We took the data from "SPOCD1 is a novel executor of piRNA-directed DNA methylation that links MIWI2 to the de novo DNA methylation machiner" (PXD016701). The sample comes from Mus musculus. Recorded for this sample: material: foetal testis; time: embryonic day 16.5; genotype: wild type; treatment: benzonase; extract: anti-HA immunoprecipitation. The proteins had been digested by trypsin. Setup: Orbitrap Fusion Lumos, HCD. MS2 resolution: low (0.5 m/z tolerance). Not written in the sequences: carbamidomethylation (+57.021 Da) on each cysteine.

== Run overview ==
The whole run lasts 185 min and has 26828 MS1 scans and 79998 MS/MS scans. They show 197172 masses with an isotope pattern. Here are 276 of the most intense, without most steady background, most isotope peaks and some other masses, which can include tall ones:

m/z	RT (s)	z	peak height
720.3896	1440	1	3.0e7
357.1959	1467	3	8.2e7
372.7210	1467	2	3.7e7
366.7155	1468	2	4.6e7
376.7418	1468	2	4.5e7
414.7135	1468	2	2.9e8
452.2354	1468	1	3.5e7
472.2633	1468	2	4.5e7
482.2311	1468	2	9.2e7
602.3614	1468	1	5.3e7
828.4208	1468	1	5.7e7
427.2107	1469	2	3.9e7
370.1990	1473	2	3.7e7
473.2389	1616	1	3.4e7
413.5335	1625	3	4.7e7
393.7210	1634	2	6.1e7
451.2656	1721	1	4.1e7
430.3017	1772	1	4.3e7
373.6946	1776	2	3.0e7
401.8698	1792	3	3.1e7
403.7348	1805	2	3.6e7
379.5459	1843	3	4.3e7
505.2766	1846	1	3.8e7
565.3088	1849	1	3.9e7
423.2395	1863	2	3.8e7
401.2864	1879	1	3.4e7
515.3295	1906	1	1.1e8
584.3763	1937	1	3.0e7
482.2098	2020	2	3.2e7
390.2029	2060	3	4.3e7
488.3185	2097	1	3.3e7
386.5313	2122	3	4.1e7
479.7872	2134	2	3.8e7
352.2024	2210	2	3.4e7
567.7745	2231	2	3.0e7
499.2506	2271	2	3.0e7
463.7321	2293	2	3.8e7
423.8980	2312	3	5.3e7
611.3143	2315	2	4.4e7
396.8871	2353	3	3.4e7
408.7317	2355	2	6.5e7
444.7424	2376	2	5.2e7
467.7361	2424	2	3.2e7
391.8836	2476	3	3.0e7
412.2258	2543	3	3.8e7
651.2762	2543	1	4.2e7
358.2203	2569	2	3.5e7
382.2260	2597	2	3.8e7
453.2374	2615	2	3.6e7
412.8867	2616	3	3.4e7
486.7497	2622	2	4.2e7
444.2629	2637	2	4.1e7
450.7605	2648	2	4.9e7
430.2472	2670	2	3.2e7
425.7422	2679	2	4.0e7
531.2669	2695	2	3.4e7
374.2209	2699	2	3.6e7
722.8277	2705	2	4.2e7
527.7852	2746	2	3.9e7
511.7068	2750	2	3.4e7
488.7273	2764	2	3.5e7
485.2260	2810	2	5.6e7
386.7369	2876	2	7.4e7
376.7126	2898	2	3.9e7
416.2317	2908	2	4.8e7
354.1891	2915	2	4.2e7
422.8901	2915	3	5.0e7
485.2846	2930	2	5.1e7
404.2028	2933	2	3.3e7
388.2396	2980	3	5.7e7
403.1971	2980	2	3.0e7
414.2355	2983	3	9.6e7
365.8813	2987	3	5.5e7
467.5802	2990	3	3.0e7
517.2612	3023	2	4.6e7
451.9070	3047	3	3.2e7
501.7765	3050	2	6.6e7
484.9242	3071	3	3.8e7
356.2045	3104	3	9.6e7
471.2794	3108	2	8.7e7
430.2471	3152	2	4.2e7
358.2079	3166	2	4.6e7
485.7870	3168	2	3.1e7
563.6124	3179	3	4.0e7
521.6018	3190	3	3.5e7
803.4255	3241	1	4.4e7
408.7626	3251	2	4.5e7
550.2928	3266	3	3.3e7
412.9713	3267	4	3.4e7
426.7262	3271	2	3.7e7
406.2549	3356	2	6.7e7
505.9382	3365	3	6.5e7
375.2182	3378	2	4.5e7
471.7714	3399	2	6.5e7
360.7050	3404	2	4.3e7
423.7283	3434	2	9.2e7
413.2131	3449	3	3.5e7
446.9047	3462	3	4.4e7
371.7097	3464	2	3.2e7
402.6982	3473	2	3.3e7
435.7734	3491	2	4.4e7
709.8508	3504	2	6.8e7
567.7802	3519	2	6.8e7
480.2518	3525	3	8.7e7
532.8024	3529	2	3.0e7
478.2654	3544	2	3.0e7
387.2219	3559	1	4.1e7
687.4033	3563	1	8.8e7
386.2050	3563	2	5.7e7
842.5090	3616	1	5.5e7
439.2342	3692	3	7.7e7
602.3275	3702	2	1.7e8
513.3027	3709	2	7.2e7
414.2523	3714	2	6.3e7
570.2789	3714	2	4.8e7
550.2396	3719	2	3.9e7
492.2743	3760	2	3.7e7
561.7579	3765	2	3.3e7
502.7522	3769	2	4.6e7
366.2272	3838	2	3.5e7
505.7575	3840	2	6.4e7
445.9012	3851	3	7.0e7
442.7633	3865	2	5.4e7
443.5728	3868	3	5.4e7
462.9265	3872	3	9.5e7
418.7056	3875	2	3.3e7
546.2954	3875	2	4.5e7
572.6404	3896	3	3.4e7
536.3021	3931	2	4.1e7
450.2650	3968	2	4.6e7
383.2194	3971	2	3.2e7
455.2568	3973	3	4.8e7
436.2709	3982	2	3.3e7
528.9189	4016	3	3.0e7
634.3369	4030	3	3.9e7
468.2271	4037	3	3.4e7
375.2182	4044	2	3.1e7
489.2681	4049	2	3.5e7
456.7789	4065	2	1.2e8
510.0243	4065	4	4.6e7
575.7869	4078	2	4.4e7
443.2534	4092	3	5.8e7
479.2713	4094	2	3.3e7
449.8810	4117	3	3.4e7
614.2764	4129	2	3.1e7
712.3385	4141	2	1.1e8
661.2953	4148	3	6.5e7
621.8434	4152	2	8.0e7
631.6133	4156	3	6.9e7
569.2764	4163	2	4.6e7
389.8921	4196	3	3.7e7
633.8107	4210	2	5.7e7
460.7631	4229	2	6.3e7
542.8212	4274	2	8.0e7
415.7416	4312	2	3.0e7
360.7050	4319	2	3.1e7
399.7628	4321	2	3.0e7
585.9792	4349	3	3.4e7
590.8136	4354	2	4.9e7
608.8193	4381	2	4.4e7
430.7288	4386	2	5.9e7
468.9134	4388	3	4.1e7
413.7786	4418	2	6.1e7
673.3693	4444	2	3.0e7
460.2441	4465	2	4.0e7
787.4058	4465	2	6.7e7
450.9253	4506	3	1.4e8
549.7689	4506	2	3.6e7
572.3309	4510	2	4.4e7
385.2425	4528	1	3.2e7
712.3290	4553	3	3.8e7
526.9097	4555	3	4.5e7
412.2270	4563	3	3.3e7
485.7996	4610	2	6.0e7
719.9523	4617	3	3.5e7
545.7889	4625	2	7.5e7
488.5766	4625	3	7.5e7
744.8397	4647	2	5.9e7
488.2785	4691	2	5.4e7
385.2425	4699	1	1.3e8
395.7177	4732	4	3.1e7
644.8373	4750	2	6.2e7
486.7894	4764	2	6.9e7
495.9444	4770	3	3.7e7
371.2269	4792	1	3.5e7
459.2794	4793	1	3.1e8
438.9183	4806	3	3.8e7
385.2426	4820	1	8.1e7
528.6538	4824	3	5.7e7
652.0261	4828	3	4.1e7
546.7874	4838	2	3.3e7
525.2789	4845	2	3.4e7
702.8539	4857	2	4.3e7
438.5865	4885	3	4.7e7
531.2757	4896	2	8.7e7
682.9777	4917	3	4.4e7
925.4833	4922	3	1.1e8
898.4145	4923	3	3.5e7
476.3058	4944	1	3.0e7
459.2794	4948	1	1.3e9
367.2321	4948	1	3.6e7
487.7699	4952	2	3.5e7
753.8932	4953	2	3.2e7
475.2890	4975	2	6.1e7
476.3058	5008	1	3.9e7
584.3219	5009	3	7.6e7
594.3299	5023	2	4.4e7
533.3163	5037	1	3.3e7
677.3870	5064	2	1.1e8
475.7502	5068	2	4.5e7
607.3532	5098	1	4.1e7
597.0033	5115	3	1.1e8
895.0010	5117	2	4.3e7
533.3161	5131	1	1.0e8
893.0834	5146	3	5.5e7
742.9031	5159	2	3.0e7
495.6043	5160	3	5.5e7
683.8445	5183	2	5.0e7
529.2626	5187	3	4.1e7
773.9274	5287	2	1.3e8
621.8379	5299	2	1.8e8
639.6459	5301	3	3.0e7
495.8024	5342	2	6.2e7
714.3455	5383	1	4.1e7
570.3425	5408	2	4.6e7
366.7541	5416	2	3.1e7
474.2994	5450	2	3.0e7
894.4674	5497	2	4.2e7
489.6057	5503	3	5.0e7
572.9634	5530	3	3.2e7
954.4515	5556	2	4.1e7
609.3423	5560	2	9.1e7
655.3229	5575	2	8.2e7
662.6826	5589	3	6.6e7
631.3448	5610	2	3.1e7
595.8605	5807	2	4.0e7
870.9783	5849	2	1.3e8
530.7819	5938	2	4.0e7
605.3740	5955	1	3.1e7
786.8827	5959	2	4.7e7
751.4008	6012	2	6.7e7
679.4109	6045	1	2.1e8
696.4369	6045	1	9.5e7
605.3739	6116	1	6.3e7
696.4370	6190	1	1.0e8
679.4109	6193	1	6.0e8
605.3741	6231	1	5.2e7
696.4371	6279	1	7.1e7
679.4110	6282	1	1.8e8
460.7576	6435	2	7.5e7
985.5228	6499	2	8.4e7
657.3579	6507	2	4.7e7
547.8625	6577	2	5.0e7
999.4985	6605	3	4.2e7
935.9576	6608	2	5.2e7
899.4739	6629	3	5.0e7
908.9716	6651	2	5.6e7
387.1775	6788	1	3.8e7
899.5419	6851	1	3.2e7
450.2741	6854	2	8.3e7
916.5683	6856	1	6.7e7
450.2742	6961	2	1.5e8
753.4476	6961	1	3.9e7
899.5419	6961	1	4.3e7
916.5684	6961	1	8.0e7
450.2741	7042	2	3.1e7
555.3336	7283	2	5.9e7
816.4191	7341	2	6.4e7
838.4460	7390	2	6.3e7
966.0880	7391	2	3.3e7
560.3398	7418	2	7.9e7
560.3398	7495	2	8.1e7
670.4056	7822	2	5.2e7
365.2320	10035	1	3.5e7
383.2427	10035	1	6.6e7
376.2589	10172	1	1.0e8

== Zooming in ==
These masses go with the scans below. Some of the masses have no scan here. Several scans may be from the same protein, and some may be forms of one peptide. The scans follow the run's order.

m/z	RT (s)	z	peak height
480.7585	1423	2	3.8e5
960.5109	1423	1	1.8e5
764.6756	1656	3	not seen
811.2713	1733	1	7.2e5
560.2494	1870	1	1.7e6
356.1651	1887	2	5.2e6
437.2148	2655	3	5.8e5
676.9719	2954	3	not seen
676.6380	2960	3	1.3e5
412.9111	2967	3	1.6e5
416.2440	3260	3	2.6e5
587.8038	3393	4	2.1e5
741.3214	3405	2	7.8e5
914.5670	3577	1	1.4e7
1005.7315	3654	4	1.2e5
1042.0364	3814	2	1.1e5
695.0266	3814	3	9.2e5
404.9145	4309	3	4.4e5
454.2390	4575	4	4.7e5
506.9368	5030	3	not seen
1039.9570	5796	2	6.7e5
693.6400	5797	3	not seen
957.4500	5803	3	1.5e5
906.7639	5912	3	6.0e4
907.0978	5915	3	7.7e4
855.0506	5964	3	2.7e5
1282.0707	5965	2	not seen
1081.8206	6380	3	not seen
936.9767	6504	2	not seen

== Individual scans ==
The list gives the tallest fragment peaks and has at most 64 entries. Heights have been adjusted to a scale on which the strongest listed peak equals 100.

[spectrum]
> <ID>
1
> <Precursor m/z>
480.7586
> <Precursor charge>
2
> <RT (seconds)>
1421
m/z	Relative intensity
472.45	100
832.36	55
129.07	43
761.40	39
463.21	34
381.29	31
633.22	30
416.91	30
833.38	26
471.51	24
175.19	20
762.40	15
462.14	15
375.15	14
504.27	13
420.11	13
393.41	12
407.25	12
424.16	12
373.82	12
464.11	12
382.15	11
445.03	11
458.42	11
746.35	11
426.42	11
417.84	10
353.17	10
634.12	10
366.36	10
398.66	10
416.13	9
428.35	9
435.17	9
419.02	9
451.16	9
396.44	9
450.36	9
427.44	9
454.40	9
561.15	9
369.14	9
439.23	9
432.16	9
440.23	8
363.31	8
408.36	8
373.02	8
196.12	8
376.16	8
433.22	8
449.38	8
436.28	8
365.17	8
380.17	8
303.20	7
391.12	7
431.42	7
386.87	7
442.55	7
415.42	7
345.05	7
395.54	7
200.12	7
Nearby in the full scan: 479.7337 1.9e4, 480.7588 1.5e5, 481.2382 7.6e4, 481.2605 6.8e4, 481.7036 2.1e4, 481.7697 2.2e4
Putative IDs: {"KAKEEAER": "99%"}
Protein: Unconventional myosin-VIIa (Myo7a, P97479)
Peak labels:
* 175.19 = y1
* 200.12 = b2
* 375.15 = y3
* 381.29 = y6(2+)
* 416.91 = y7(2+)
* 439.23 = b4-H2O
* 504.27 = y4
* 633.22 = y5
* 634.12 = y5+i
* 761.40 = y6
* 762.40 = y6+i
* 832.36 = y7
* 833.38 = y7+i

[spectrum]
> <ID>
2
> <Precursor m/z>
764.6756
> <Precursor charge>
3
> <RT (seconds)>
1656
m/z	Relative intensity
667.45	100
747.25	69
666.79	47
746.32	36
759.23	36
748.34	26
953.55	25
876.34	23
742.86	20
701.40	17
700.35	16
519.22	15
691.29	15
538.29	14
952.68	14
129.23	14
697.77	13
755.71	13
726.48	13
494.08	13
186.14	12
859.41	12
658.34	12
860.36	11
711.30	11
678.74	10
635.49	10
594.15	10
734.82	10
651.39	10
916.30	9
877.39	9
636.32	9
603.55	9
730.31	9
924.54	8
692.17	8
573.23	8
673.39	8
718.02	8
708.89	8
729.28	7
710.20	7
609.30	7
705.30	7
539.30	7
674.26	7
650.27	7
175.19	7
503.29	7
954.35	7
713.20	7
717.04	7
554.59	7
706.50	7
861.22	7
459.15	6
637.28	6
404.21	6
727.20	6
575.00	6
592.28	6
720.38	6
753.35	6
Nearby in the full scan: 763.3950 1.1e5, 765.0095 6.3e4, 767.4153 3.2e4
Putative IDs: {"DSGKGGAGTQGGDEAQGQGDDRTK": "90%"}
Protein: E3 ubiquitin-protein ligase TRIM56 (Trim56, Q80VI1)
Peak labels:
* 404.21 = y3
* 519.22 = y4
* 538.29 = y10(2+)
* 573.23 = b7
* 609.30 = b14(2+)
* 651.39 = y12-H2O(2+)
* 673.39 = y6-H2O
* 691.29 = y6
* 692.17 = y6+i
* 713.20 = b9-H2O
* 726.48 = y23(3+)
* 859.41 = b10
* 876.34 = y8
* 877.39 = y8+i
* 916.30 = b11
* 924.54 = y19(2+)
* 952.68 = y20(2+)

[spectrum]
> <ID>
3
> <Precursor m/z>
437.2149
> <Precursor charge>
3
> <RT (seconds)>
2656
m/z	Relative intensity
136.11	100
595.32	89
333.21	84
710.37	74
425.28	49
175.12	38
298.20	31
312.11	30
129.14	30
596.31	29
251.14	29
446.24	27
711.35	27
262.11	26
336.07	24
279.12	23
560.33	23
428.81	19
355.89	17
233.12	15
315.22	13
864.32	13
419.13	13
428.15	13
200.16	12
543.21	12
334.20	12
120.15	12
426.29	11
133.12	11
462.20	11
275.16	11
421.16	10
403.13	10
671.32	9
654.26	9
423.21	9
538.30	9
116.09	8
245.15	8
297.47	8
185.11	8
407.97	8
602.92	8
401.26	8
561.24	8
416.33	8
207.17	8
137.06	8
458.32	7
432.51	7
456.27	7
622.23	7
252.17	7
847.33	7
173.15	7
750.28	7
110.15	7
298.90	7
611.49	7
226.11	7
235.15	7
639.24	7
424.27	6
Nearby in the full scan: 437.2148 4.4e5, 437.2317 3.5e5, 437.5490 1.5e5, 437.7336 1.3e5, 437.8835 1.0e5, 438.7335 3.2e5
Putative IDs: {"AKDFCQNIASR": "99%"}
Protein: Unconventional myosin-VIIa (Myo7a, P97479)
Peak labels:
* 120.15 = imm(F)
* 175.12 = y1
* 200.16 = b2
* 245.15 = y2-NH3
* 262.11 = y2
* 298.20 = b3-NH3
* 312.11 = b5(2+)
* 315.22 = b3 or y3-H2O
* 333.21 = y3
* 446.24 = y4
* 462.20 = b4
* 560.33 = y5
* 561.24 = y5+i
* 622.23 = b5
* 671.32 = y6-NH3
* 750.28 = b6
* 847.33 = b7-NH3
* 864.32 = b7

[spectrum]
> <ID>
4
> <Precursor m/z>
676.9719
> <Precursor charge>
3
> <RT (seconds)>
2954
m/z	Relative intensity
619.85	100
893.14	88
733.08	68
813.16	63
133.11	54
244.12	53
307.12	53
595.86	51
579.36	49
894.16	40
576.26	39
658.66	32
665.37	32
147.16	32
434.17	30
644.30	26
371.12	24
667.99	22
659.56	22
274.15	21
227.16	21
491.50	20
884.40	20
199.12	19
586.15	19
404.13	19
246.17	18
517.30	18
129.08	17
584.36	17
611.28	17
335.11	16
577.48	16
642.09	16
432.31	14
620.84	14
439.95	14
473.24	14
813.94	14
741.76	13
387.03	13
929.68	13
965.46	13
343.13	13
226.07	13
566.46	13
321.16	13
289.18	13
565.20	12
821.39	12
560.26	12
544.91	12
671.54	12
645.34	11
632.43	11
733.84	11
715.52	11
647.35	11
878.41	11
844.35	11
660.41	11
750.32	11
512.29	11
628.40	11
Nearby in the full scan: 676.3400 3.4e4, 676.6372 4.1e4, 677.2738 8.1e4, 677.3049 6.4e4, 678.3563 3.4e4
Putative IDs: {"DQCCIISGESGAGKTESTK via the M+1 peak": "99%"}
Protein: Unconventional myosin-VIIa (Myo7a, P97479)
Peak labels:
* 129.08 = y1-H2O
* 147.16 = y1
* 226.07 = b2-H2O
* 227.16 = b2-NH3
* 244.12 = b2
* 335.11 = y3
* 404.13 = b3
* 439.95 = y9(2+)
* 565.20 = y5
* 619.85 = y13(2+)
* 733.08 = y15(2+)
* 750.32 = y7
* 813.16 = y16(2+)
* 821.39 = y8
* 878.41 = y9
* 893.14 = y17(2+)
* 965.46 = y10

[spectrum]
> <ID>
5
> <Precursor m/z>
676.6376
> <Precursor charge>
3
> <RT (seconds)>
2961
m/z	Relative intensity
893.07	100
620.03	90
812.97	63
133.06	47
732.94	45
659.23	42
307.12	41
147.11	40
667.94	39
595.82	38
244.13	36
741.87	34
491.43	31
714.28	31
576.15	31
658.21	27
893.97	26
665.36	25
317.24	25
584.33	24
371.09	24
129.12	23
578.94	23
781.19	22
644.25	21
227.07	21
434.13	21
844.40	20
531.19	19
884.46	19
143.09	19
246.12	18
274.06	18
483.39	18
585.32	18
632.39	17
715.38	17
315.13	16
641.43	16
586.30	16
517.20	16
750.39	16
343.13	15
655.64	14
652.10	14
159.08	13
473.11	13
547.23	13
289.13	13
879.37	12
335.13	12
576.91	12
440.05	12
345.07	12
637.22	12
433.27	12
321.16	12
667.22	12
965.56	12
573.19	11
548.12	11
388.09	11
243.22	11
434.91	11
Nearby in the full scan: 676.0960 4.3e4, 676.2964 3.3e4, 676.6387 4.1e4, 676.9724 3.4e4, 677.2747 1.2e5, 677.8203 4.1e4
Putative IDs: {"DQCCIISGESGAGKTESTK": "99%"}
Protein: Unconventional myosin-VIIa (Myo7a, P97479)
Peak labels:
* 129.12 = y1-H2O
* 147.11 = y1
* 227.07 = b2-NH3
* 244.13 = b2
* 335.13 = y3
* 440.05 = y9(2+)
* 483.39 = y10(2+)
* 576.15 = y12(2+) or b10(2+)
* 620.03 = y13(2+)
* 659.23 = b5-H2O or b13-H2O(2+)
* 732.94 = y15(2+)
* 750.39 = y7
* 812.97 = y16(2+)
* 893.07 = y17(2+)
* 965.56 = y10

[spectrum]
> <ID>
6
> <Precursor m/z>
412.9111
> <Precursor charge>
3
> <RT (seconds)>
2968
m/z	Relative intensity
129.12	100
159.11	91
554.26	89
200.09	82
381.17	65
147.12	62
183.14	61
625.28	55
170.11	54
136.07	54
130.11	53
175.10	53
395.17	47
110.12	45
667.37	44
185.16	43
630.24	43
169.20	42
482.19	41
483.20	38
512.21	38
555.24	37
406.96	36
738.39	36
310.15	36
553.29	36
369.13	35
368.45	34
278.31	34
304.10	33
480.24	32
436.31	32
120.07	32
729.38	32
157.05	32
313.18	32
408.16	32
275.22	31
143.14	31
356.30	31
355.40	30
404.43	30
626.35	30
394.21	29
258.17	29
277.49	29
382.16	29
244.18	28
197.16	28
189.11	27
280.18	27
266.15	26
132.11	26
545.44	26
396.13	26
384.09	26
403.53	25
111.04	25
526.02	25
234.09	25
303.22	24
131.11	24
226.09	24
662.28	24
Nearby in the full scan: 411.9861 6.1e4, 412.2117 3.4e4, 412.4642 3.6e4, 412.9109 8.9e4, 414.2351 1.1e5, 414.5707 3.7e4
Putative IDs: {"WAQLAIAAHKK": "99%"}
Protein: Unconventional myosin-VIIa (Myo7a, P97479)
Peak labels:
* 110.12 = imm(H)
* 147.12 = y1
* 159.11 = imm(W)
* 258.17 = b2 or y2-NH3
* 275.22 = y2
* 277.49 = y5(2+)
* 394.21 = y3-H2O
* 406.96 = precursor-H2O(3+)
* 482.19 = b9(2+) or b4-NH3
* 483.20 = y4
* 526.02 = y10(2+)
* 554.26 = y5
* 555.24 = y5+i
* 667.37 = y6
* 738.39 = y7

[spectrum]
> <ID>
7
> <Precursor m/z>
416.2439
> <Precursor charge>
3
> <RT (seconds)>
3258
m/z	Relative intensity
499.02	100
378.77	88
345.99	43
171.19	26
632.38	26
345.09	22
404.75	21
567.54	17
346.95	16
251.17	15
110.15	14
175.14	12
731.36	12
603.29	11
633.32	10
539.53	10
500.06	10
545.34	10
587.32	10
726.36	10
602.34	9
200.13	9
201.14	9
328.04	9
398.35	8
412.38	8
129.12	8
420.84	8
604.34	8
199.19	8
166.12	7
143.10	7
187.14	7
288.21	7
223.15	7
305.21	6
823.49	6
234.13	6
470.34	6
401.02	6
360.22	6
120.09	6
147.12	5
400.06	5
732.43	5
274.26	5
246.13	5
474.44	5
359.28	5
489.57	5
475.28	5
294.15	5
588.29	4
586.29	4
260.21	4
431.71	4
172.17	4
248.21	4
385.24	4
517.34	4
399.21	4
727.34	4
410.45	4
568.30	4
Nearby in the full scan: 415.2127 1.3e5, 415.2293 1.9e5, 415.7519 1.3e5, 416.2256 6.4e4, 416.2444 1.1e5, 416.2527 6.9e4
Putative IDs: {"LHGVPRPLAMR": "99%"}
Protein: Transcription factor GATA-4 (Gata4, Q08369)
Peak labels:
* 110.15 = imm(H)
* 175.14 = y1
* 223.15 = a2
* 251.17 = b2
* 288.21 = y2-H2O
* 294.15 = y5(2+)
* 360.22 = y3-NH3
* 378.77 = y10(3+)
* 420.84 = y7(2+)
* 470.34 = y8(2+)
* 499.02 = y9(2+)
* 567.54 = y10(2+)
* 587.32 = y5
* 588.29 = y5+i

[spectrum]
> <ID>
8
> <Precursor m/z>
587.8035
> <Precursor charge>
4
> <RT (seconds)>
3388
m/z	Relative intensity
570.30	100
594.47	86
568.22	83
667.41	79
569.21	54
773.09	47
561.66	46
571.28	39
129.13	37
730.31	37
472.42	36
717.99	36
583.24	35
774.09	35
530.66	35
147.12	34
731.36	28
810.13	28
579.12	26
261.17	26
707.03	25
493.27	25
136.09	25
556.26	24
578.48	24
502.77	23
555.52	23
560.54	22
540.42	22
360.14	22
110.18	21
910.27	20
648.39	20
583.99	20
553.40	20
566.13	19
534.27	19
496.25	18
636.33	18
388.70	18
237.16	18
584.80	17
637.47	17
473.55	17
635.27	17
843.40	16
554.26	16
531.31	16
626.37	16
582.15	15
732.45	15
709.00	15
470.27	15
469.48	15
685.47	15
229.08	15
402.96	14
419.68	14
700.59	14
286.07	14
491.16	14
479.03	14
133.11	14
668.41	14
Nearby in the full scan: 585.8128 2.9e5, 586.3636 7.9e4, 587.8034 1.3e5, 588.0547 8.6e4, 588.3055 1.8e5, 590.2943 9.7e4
Putative IDs: {"ARAPGDVHSGKPTCALCPLVGGK": "99%"}
Protein: E3 ubiquitin-protein ligase TRIM56 (Trim56, Q80VI1)
Peak labels:
* 110.18 = imm(H)
* 129.13 = y1-H2O
* 147.12 = y1
* 237.16 = y5(2+)
* 261.17 = y3
* 360.14 = y4
* 402.96 = b8(2+)
* 561.66 = y16(3+)
* 568.22 = b6
* 570.30 = y6
* 571.28 = y6+i
* 578.48 = b12-H2O(2+)
* 583.24 = precursor-H2O(4+)
* 594.47 = y17(3+)
* 667.41 = b7
* 668.41 = b7+i
* 709.00 = b14-H2O(2+)
* 717.99 = b14(2+)
* 730.31 = y7
* 773.09 = y15(2+)
* 810.13 = b16(2+)
* 843.40 = y8

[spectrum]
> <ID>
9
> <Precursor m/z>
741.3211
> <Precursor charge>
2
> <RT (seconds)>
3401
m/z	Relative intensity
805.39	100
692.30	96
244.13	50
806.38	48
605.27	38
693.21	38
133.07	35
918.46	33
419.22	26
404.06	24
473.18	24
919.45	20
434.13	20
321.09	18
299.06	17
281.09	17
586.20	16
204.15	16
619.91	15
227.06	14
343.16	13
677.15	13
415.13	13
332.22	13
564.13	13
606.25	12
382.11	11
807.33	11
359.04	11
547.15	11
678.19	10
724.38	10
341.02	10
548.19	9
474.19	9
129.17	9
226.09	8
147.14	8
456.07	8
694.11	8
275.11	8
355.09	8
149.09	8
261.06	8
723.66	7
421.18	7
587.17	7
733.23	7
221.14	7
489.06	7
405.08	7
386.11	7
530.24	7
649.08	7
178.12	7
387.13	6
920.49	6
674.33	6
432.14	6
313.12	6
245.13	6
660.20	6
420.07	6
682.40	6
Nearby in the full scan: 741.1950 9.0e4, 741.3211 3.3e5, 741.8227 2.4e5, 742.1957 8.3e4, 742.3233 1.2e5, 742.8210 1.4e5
Against scan 5, the neutral mass is about 546.26 Da lighter. Shared peaks include that scan's b2 and y1. Shifted by that mass, divided by the ion's charge: scan 5's y7 to 204.15 (y2 here), y10 to 419.22 (y5 here), y17(2+) to 619.91 (y12(2+) here).
Putative IDs: {"DQCCIISGESGAGK": "99%"}
Protein: Unconventional myosin-VIIa (Myo7a, P97479) (or a close relative)
Peak labels:
* 147.14 = y1
* 204.15 = y2
* 226.09 = b2-H2O
* 227.06 = b2-NH3
* 244.13 = b2
* 275.11 = y3
* 332.22 = y4
* 386.11 = b3-H2O
* 404.06 = b3
* 405.08 = b3+i
* 419.22 = y5
* 420.07 = y5+i
* 530.24 = y6-H2O
* 547.15 = b4-NH3
* 564.13 = b4
* 605.27 = y7
* 606.25 = y7+i
* 619.91 = y12(2+)
* 660.20 = b5-NH3
* 674.33 = y8-H2O
* 677.15 = b5
* 692.30 = y8
* 693.21 = y8+i
* 805.39 = y9
* 806.38 = y9+i
* 918.46 = y10
* 919.45 = y10+i

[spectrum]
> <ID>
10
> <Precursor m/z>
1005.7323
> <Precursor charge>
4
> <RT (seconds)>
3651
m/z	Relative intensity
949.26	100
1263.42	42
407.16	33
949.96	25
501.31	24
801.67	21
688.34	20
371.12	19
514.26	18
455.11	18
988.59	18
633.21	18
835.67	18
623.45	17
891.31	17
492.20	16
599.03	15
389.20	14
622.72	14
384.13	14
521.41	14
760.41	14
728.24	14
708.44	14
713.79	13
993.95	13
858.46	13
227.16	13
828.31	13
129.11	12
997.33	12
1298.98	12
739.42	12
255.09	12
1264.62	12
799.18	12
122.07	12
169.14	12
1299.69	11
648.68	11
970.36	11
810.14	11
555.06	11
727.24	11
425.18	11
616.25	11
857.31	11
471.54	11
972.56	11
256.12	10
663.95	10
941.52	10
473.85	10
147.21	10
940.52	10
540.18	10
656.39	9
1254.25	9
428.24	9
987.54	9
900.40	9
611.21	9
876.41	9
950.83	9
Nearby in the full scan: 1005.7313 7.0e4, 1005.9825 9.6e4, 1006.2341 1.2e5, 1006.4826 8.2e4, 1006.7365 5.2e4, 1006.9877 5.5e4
Putative IDs: {"VNTKAPETEAPASQAGTDEPEPEGTAVQVQENQDTRPK": "90%"}
Protein: Melanoma-associated antigen D1 (Maged2, Q9ER67)
Peak labels:
* 129.11 = y1-H2O
* 147.21 = y1
* 227.16 = y2-NH3
* 425.18 = b4-H2O
* 501.31 = y4
* 514.26 = b5
* 521.41 = b10(2+)
* 611.21 = b6
* 616.25 = y5
* 858.46 = y7
* 900.40 = y16(2+)
* 949.26 = b19(2+) or y17(2+)
* 970.36 = b9 or y8-NH3
* 987.54 = y8
* 993.95 = y28(3+)
* 1263.42 = y23(2+)
* 1298.98 = y24(2+)

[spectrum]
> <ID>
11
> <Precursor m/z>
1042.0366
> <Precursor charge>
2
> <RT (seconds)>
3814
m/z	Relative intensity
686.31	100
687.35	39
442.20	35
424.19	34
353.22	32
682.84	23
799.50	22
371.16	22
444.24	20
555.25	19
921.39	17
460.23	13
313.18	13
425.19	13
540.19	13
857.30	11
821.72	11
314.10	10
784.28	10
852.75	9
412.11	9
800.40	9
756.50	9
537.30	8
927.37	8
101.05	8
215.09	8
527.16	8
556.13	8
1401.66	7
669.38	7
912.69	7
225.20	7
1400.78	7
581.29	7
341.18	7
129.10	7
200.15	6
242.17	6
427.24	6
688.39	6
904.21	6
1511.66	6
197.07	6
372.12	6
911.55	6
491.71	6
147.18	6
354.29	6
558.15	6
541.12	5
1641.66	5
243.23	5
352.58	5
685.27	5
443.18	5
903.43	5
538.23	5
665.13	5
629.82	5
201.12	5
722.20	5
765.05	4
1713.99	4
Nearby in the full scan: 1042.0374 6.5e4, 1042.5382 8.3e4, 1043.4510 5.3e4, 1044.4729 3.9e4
Putative IDs: {"ELQALQGEGETQLPEGQKK": "99%"}
Protein: Unconventional myosin-VIIa (Myo7a, P97479)
Peak labels:
* 129.10 = y1-H2O
* 147.18 = y1
* 215.09 = a2
* 225.20 = b2-H2O
* 353.22 = b3-H2O
* 354.29 = b3-H2O+i
* 371.16 = b3
* 372.12 = b3+i
* 424.19 = b4-H2O
* 442.20 = b4
* 460.23 = y4
* 527.16 = a5
* 537.30 = b5-H2O
* 555.25 = b5
* 556.13 = b5+i
* 669.38 = y6-NH3
* 686.31 = y6
* 687.35 = y6+i
* 722.20 = b7-H2O
* 765.05 = y14(2+)
* 799.50 = y7
* 800.40 = y7+i
* 821.72 = y15(2+)
* 857.30 = y16(2+)
* 921.39 = y17(2+)
* 927.37 = y8
* 1400.78 = y13
* 1401.66 = y13+i
* 1511.66 = y14-NH3
* 1641.66 = y15

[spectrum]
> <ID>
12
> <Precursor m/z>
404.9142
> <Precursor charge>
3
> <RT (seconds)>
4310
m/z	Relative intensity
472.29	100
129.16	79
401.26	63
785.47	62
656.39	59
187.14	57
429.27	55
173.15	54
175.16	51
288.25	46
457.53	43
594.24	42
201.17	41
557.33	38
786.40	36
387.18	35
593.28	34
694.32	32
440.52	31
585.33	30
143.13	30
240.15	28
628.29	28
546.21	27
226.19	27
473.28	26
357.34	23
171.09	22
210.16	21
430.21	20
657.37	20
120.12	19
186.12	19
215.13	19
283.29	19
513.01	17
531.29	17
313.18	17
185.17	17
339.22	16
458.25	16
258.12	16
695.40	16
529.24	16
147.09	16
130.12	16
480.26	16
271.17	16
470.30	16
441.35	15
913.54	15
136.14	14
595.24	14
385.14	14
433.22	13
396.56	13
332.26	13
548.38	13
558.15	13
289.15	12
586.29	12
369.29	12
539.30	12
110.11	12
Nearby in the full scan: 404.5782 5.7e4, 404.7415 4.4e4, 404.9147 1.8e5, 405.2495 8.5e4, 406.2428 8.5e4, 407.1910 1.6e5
Putative IDs: {"VAEKEALALLR": "99%"}
Protein: E3 ubiquitin-protein ligase TRIM56 (Trim56, Q80VI1)
Peak labels:
* 143.13 = a2
* 171.09 = b2
* 175.16 = y1
* 201.17 = y3(2+)
* 271.17 = y2-NH3
* 288.25 = y2
* 401.26 = y3
* 457.53 = y8(2+)
* 472.29 = y4
* 473.28 = y4+i
* 539.30 = b5-H2O
* 557.33 = y10(2+) or b5
* 585.33 = y5
* 586.29 = y5+i
* 628.29 = b6
* 656.39 = y6
* 657.37 = y6+i
* 785.47 = y7
* 786.40 = y7+i
* 913.54 = y8

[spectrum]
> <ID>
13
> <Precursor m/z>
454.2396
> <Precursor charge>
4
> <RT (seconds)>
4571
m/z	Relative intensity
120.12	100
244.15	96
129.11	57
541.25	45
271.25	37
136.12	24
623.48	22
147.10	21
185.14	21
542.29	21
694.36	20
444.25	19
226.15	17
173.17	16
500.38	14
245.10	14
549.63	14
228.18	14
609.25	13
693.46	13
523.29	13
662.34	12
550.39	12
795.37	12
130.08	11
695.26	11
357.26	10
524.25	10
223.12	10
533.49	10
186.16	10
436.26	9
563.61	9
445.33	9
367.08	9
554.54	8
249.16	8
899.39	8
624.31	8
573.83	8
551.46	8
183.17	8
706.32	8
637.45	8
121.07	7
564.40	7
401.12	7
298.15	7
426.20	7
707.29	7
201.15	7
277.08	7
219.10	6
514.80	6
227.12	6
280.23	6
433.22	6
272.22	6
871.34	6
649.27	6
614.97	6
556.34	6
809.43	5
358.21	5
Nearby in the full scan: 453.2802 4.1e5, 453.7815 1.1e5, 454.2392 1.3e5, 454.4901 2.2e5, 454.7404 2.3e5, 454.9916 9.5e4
Putative IDs: {"VKFEEDKSYFPSIPK": "99%"}
Protein: Unconventional myosin-VIIa (Myo7a, P97479)
Peak labels:
* 120.12 = imm(F)
* 129.11 = y1-H2O
* 136.12 = imm(Y)
* 147.10 = y1
* 226.15 = y2-H2O
* 228.18 = b2
* 244.15 = y2
* 271.25 = y5(2+)
* 357.26 = y3
* 444.25 = y4
* 523.29 = y5-H2O
* 541.25 = y5
* 542.29 = y5+i
* 637.45 = b10(2+)

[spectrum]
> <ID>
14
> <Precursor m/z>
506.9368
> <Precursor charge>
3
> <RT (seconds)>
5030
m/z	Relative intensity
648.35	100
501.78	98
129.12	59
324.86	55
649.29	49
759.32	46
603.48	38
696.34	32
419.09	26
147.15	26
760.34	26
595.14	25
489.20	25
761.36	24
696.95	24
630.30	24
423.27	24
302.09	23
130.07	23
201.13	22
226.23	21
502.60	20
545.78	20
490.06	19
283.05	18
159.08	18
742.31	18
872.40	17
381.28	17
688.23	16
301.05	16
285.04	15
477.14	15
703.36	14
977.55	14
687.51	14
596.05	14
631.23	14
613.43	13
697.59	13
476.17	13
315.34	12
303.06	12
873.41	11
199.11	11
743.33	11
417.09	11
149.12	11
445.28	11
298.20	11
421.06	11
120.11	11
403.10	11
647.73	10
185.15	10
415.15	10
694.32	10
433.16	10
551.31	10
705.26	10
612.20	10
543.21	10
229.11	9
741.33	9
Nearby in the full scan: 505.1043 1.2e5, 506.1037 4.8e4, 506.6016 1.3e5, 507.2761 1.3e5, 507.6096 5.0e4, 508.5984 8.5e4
Putative IDs: {"DISQDSLQDIKQK via the M+1 peak": "35%", "KFPKEGSDSSPALR": "15%", "none of these": "50%"}
Different peptides fit this precursor.
Peak labels under the best match:
* 129.12 = y1-H2O
* 147.15 = y1
* 201.13 = a2
* 229.11 = b2
* 298.20 = b3-H2O
* 403.10 = y3
* 501.78 = b9(2+)
* 613.43 = b11-H2O(2+) or y5-H2O
* 759.32 = y6 or b7
* 872.40 = y7
* 873.41 = y7+i

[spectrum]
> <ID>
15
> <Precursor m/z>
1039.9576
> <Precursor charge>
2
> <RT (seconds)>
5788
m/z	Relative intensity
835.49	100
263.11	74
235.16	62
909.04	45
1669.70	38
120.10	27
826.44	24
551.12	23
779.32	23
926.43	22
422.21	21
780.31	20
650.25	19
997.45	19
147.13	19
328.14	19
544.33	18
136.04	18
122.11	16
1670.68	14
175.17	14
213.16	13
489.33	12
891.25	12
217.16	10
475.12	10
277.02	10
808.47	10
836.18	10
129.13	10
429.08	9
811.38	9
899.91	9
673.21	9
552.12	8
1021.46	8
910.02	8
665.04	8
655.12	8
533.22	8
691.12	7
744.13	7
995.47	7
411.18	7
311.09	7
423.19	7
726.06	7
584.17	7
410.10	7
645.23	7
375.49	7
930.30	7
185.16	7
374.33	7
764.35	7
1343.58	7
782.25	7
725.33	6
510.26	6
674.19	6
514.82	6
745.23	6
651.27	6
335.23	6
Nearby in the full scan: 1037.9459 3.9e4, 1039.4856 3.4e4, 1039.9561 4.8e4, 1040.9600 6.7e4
Putative IDs: {"VYFPDDTDEAFEVESSTK": "99%"}
Protein: Unconventional myosin-VIIa (Myo7a, P97479)
Peak labels:
* 120.10 = imm(F)
* 129.13 = y1-H2O
* 136.04 = imm(Y)
* 147.13 = y1
* 235.16 = a2
* 263.11 = b2
* 335.23 = y3
* 410.10 = b3
* 422.21 = y4
* 423.19 = y4+i
* 489.33 = b4-H2O
* 533.22 = y5-H2O
* 551.12 = y5
* 552.12 = y5+i
* 650.25 = y6
* 651.27 = y6+i
* 779.32 = y7
* 826.44 = y15-H2O(2+)
* 835.49 = y15(2+)
* 899.91 = y16-H2O(2+)
* 909.04 = y16(2+)
* 926.43 = y8
* 997.45 = y9
* 1669.70 = y15
* 1670.68 = y15+i

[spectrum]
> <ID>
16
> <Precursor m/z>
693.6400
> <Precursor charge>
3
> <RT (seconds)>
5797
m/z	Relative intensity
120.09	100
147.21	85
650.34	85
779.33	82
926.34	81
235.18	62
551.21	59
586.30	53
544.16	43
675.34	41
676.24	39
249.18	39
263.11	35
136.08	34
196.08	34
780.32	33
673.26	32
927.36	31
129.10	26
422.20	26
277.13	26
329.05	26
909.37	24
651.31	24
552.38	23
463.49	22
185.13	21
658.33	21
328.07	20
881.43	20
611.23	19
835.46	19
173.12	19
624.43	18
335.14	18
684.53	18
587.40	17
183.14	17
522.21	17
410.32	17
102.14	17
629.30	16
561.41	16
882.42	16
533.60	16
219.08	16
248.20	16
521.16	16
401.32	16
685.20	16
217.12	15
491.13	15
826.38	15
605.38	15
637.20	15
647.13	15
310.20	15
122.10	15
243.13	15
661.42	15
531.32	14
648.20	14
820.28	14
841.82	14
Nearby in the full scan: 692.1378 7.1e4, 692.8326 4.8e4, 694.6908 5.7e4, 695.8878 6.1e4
Same neutral mass as scan 15, at another charge and at about the same time. Shared peaks include that scan's y1, y3, y4, y5, y6, y7, y8 and y15(2+).
Putative IDs: {"VYFPDDTDEAFEVESSTK": "99%"}
Protein: Unconventional myosin-VIIa (Myo7a, P97479)
Peak labels:
* 120.09 = imm(F)
* 129.10 = y1-H2O
* 136.08 = imm(Y)
* 147.21 = y1
* 235.18 = a2
* 248.20 = y2
* 263.11 = b2
* 335.14 = y3
* 410.32 = b3
* 422.20 = y4
* 551.21 = y5
* 552.38 = y5+i
* 650.34 = y6
* 651.31 = y6+i
* 779.33 = y7
* 780.32 = y7+i
* 820.28 = b7-H2O or b14-H2O(2+)
* 835.46 = y15(2+)
* 909.37 = y8-NH3 or y16(2+)
* 926.34 = y8
* 927.36 = y8+i

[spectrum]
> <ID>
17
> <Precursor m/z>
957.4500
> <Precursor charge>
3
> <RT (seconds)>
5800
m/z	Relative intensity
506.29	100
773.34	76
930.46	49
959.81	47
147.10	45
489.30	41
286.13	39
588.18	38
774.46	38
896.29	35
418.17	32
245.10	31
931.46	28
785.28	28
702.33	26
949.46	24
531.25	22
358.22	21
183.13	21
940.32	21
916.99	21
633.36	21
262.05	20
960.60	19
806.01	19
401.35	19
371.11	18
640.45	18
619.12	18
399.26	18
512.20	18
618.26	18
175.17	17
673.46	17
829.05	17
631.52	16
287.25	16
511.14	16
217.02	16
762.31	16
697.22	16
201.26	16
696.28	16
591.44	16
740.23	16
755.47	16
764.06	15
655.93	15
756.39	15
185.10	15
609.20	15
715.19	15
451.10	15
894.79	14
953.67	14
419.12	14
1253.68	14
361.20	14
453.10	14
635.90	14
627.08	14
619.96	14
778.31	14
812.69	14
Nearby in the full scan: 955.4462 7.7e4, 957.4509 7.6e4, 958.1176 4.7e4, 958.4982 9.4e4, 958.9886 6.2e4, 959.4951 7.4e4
Putative IDs: {"GDLIILDHDTGEQVM[Oxidation]NSGWANGINER": "99%"}
Protein: Unconventional myosin-VIIa (Myo7a, P97479)
Peak labels:
* 175.17 = y1
* 286.13 = b3
* 399.26 = b4
* 418.17 = y3
* 512.20 = b5
* 531.25 = y4
* 588.18 = y5
* 640.45 = b12(2+)
* 702.33 = y6
* 773.34 = y7
* 774.46 = y7+i

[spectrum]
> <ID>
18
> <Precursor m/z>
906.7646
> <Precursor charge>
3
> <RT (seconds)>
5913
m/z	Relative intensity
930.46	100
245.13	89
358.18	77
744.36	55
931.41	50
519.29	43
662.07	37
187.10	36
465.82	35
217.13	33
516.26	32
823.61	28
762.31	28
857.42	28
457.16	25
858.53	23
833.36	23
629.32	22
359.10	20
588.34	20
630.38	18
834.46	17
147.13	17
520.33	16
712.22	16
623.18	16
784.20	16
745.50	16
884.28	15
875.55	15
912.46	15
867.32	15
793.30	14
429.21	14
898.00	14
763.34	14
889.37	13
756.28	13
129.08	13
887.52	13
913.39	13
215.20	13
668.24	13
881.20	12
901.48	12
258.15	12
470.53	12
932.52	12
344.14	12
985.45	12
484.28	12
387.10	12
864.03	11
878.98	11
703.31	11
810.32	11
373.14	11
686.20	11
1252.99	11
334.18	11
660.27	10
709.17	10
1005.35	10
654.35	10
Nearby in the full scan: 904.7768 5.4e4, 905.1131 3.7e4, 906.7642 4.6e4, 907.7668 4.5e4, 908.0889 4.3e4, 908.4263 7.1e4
Putative IDs: {"TLPCLHTYCQDCLAQLDIGGQVR": "90%"}
Protein: E3 ubiquitin-protein ligase TRIM56 (Trim56, Q80VI1)
Peak labels:
* 187.10 = a2
* 215.20 = b2
* 429.21 = y8(2+)
* 516.26 = y5
* 629.32 = y6
* 712.22 = y18(3+)
* 744.36 = y7
* 745.50 = y7+i
* 857.42 = y8
* 867.32 = b14(2+) or y15(2+)
* 985.45 = y9

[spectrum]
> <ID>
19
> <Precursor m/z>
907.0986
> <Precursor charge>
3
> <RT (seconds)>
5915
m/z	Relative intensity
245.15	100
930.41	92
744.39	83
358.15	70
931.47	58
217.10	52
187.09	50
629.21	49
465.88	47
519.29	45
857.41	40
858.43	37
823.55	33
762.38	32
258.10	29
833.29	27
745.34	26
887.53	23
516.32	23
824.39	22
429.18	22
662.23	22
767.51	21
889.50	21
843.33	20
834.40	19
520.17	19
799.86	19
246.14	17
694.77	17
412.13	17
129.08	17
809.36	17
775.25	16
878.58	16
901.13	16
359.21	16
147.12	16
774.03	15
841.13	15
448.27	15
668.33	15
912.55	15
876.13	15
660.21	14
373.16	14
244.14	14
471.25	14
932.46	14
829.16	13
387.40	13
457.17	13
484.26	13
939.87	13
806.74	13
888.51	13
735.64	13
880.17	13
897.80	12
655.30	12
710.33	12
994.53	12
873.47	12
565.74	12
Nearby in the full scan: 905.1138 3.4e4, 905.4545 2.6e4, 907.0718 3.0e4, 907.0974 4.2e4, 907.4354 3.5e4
Putative IDs: {"TLPCLHTYCQDCLAQLDIGGQVR via the M+1 peak": "75%", "none of these": "25%"}
Protein: E3 ubiquitin-protein ligase TRIM56 (Trim56, Q80VI1), if the peptide is right
Peak labels:
* 187.09 = a2
* 516.32 = y5
* 629.21 = y6
* 744.39 = y7
* 745.34 = y7+i
* 775.25 = b12(2+)
* 857.41 = y8

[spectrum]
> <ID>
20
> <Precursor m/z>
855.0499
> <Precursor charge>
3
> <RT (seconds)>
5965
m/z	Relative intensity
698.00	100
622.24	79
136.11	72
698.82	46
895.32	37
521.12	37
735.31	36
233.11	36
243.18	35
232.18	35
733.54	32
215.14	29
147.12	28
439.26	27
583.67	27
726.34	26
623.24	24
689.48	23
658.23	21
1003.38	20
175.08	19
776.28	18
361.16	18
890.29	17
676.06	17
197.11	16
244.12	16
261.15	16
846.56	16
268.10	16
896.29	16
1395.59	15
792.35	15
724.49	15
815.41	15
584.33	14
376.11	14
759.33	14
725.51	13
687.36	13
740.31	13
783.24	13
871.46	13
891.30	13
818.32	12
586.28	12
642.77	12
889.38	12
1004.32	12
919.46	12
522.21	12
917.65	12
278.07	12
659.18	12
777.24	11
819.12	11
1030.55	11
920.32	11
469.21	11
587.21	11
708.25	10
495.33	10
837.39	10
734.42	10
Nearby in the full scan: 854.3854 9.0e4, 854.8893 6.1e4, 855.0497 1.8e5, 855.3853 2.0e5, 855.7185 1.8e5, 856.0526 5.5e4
Putative IDs: {"LGLGQAADYNYLAM[Oxidation]GNCITCEGR": "99%"}
Protein: Unconventional myosin-VIIa (Myo7a, P97479)
Peak labels:
* 136.11 = imm(Y)
* 175.08 = y1
* 232.18 = y2
* 261.15 = y4(2+)
* 361.16 = y3
* 469.21 = b5
* 521.12 = y4
* 522.21 = y4+i
* 583.67 = b11(2+)
* 622.24 = y5
* 623.24 = y5+i
* 642.77 = y11(2+)
* 676.06 = b13(2+)
* 708.25 = b8-H2O
* 726.34 = b8
* 735.31 = y6
* 740.31 = b14-H2O(2+)
* 871.46 = b9-H2O
* 889.38 = b9
* 895.32 = y7
* 896.29 = y7+i
* 919.46 = y15(2+)
* 1003.38 = b10 or y17-H2O(2+)

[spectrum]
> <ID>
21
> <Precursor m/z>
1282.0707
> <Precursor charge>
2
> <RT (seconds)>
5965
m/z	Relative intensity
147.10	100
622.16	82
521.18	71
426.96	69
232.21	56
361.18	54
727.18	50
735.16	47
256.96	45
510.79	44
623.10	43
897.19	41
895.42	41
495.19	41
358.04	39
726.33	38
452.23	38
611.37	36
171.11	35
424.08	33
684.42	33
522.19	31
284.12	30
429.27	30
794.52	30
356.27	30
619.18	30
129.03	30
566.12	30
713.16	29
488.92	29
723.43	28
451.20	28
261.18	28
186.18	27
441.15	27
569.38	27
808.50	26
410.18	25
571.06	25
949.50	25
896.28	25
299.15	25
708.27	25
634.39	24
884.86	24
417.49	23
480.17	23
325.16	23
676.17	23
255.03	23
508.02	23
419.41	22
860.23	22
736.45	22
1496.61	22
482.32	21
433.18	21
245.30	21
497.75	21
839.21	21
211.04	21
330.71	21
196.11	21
Same neutral mass as scan 20, at another charge and at about the same time. Recurring here: scan 20's b8, y2, y3, y4, y5, y6 and y7.
Putative IDs: {"LGLGQAADYNYLAM[Oxidation]GNCITCEGR": "90%"}
Protein: Unconventional myosin-VIIa (Myo7a, P97479)
Peak labels:
* 171.11 = b2
* 232.21 = y2
* 284.12 = b3
* 361.18 = y3
* 451.20 = b5-H2O
* 452.23 = b5-NH3
* 521.18 = y4
* 522.19 = y4+i
* 611.37 = b7
* 622.16 = y5
* 623.10 = y5+i
* 708.27 = b8-H2O
* 726.33 = b8
* 735.16 = y6
* 895.42 = y7
* 896.28 = y7+i

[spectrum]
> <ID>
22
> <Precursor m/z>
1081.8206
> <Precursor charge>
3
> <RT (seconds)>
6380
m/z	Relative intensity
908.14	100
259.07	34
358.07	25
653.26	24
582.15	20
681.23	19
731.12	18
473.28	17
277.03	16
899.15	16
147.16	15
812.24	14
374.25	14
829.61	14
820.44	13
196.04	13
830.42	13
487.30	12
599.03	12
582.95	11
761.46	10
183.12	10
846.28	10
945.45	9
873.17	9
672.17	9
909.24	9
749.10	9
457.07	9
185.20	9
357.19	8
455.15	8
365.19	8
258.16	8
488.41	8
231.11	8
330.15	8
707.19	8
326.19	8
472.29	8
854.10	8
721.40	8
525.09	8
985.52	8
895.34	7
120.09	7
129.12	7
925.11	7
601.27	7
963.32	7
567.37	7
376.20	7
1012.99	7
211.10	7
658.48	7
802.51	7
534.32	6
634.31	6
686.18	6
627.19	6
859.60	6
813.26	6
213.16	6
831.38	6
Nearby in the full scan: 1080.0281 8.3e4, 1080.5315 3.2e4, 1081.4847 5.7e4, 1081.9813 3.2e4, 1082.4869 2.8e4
Putative IDs: {"EM[Oxidation]VEEDVDAALPLPDEDEEDLSEYKFAK via the M+1 peak": "90%"}
Protein: Unconventional myosin-VIIa (Myo7a, P97479)
Peak labels:
* 120.09 = imm(F)
* 129.12 = y1-H2O
* 147.16 = y1
* 183.12 = y3(2+)
* 259.07 = b2-H2O
* 277.03 = b2
* 358.07 = b3-H2O
* 365.19 = y3
* 376.20 = b3
* 487.30 = b4-H2O
* 634.31 = b5
* 749.10 = b6
* 859.60 = y14(2+)
* 908.14 = y15(2+)
* 945.45 = b8-H2O
* 963.32 = b8
* 985.52 = y8
* 1012.99 = y17(2+)

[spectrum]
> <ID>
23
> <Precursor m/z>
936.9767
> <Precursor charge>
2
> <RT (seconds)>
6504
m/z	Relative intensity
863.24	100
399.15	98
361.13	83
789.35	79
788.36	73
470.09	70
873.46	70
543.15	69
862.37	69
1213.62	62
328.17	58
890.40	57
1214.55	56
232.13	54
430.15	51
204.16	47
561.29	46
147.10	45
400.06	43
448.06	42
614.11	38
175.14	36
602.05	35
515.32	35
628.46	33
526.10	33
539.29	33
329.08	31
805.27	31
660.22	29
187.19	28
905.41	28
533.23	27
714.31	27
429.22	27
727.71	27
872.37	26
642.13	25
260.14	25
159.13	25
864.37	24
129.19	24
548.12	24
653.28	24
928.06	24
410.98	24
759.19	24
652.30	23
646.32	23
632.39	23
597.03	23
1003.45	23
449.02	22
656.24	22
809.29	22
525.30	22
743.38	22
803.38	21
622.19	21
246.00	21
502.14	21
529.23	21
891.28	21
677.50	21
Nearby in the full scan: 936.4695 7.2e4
Putative IDs: {"CAESLVPLLSNVNVSDR": "99%"}
Protein: Serine/threonine-protein phosphatase 6 regulatory ankyrin repeat subunit A (Ankrd28, Q505D1)
Peak labels:
* 175.14 = y1
* 204.16 = a2
* 232.13 = b2
* 361.13 = b3
* 430.15 = b4-H2O
* 448.06 = b4
* 533.23 = a5
* 543.15 = b5-H2O
* 561.29 = b5
* 632.39 = a6
* 660.22 = b6
* 803.38 = y7
* 872.37 = y8-H2O
* 890.40 = y8
* 891.28 = y8+i
* 928.06 = precursor-H2O(2+)
* 1003.45 = y9
* 1213.62 = y11
* 1214.55 = y11+i

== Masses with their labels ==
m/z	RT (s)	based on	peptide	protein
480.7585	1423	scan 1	KAKEEAER	Myo7a
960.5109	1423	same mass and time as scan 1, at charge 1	KAKEEAER	Myo7a
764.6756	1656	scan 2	DSGKGGAGTQGGDEAQGQGDDRTK	Trim56
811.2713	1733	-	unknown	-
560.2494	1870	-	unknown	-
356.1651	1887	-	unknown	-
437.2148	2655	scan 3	AKDFCQNIASR	Myo7a
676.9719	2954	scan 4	DQCCIISGESGAGKTESTK via the M+1 peak	Myo7a
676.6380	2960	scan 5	DQCCIISGESGAGKTESTK	Myo7a
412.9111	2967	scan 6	WAQLAIAAHKK	Myo7a
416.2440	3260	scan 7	LHGVPRPLAMR	Gata4
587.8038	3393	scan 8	ARAPGDVHSGKPTCALCPLVGGK	Trim56
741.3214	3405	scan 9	DQCCIISGESGAGK	Myo7a (or a close relative)
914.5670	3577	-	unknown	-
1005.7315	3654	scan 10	VNTKAPETEAPASQAGTDEPEPEGTAVQVQENQDTRPK	Maged2
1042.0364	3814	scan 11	ELQALQGEGETQLPEGQKK	Myo7a
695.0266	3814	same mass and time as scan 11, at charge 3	ELQALQGEGETQLPEGQKK	Myo7a
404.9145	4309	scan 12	VAEKEALALLR	Trim56
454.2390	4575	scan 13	VKFEEDKSYFPSIPK	Myo7a
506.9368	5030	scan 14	DISQDSLQDIKQK via the M+1 peak (only a guess)	-
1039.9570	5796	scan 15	VYFPDDTDEAFEVESSTK	Myo7a
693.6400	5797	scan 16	VYFPDDTDEAFEVESSTK	Myo7a
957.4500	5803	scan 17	GDLIILDHDTGEQVM[Oxidation]NSGWANGINER	Myo7a
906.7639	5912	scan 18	TLPCLHTYCQDCLAQLDIGGQVR	Trim56
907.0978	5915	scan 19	TLPCLHTYCQDCLAQLDIGGQVR via the M+1 peak (uncertain)	Trim56, if the peptide is right
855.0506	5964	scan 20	LGLGQAADYNYLAM[Oxidation]GNCITCEGR	Myo7a
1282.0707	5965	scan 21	LGLGQAADYNYLAM[Oxidation]GNCITCEGR	Myo7a
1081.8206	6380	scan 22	EM[Oxidation]VEEDVDAALPLPDEDEEDLSEYKFAK via the M+1 peak	Myo7a
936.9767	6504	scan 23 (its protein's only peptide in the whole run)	CAESLVPLLSNVNVSDR	Ankrd28 (rests on one peptide)

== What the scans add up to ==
- Scans 1, 3, 4, 5, 6, 9, 11, 13, 15, 16, 17, 20, 21 and 22: 11 peptides of Unconventional myosin-VIIa (Myo7a, P97479). These scans cover residues 151-169, 270-292, 888-895, 976-1003, 1086-1104, 1431-1441, 1630-1655, 1906-1934 and 2044-2058 of its 2215 residues. 1 of the peptides could also come from a close relative.
- Scans 2, 8, 12 and 18: 4 peptides of E3 ubiquitin-protein ligase TRIM56 (Trim56, Q80VI1). These scans cover residues 33-55, 88-110, 235-245 and 379-402 of its 734 residues. Scan 19 may belong here too.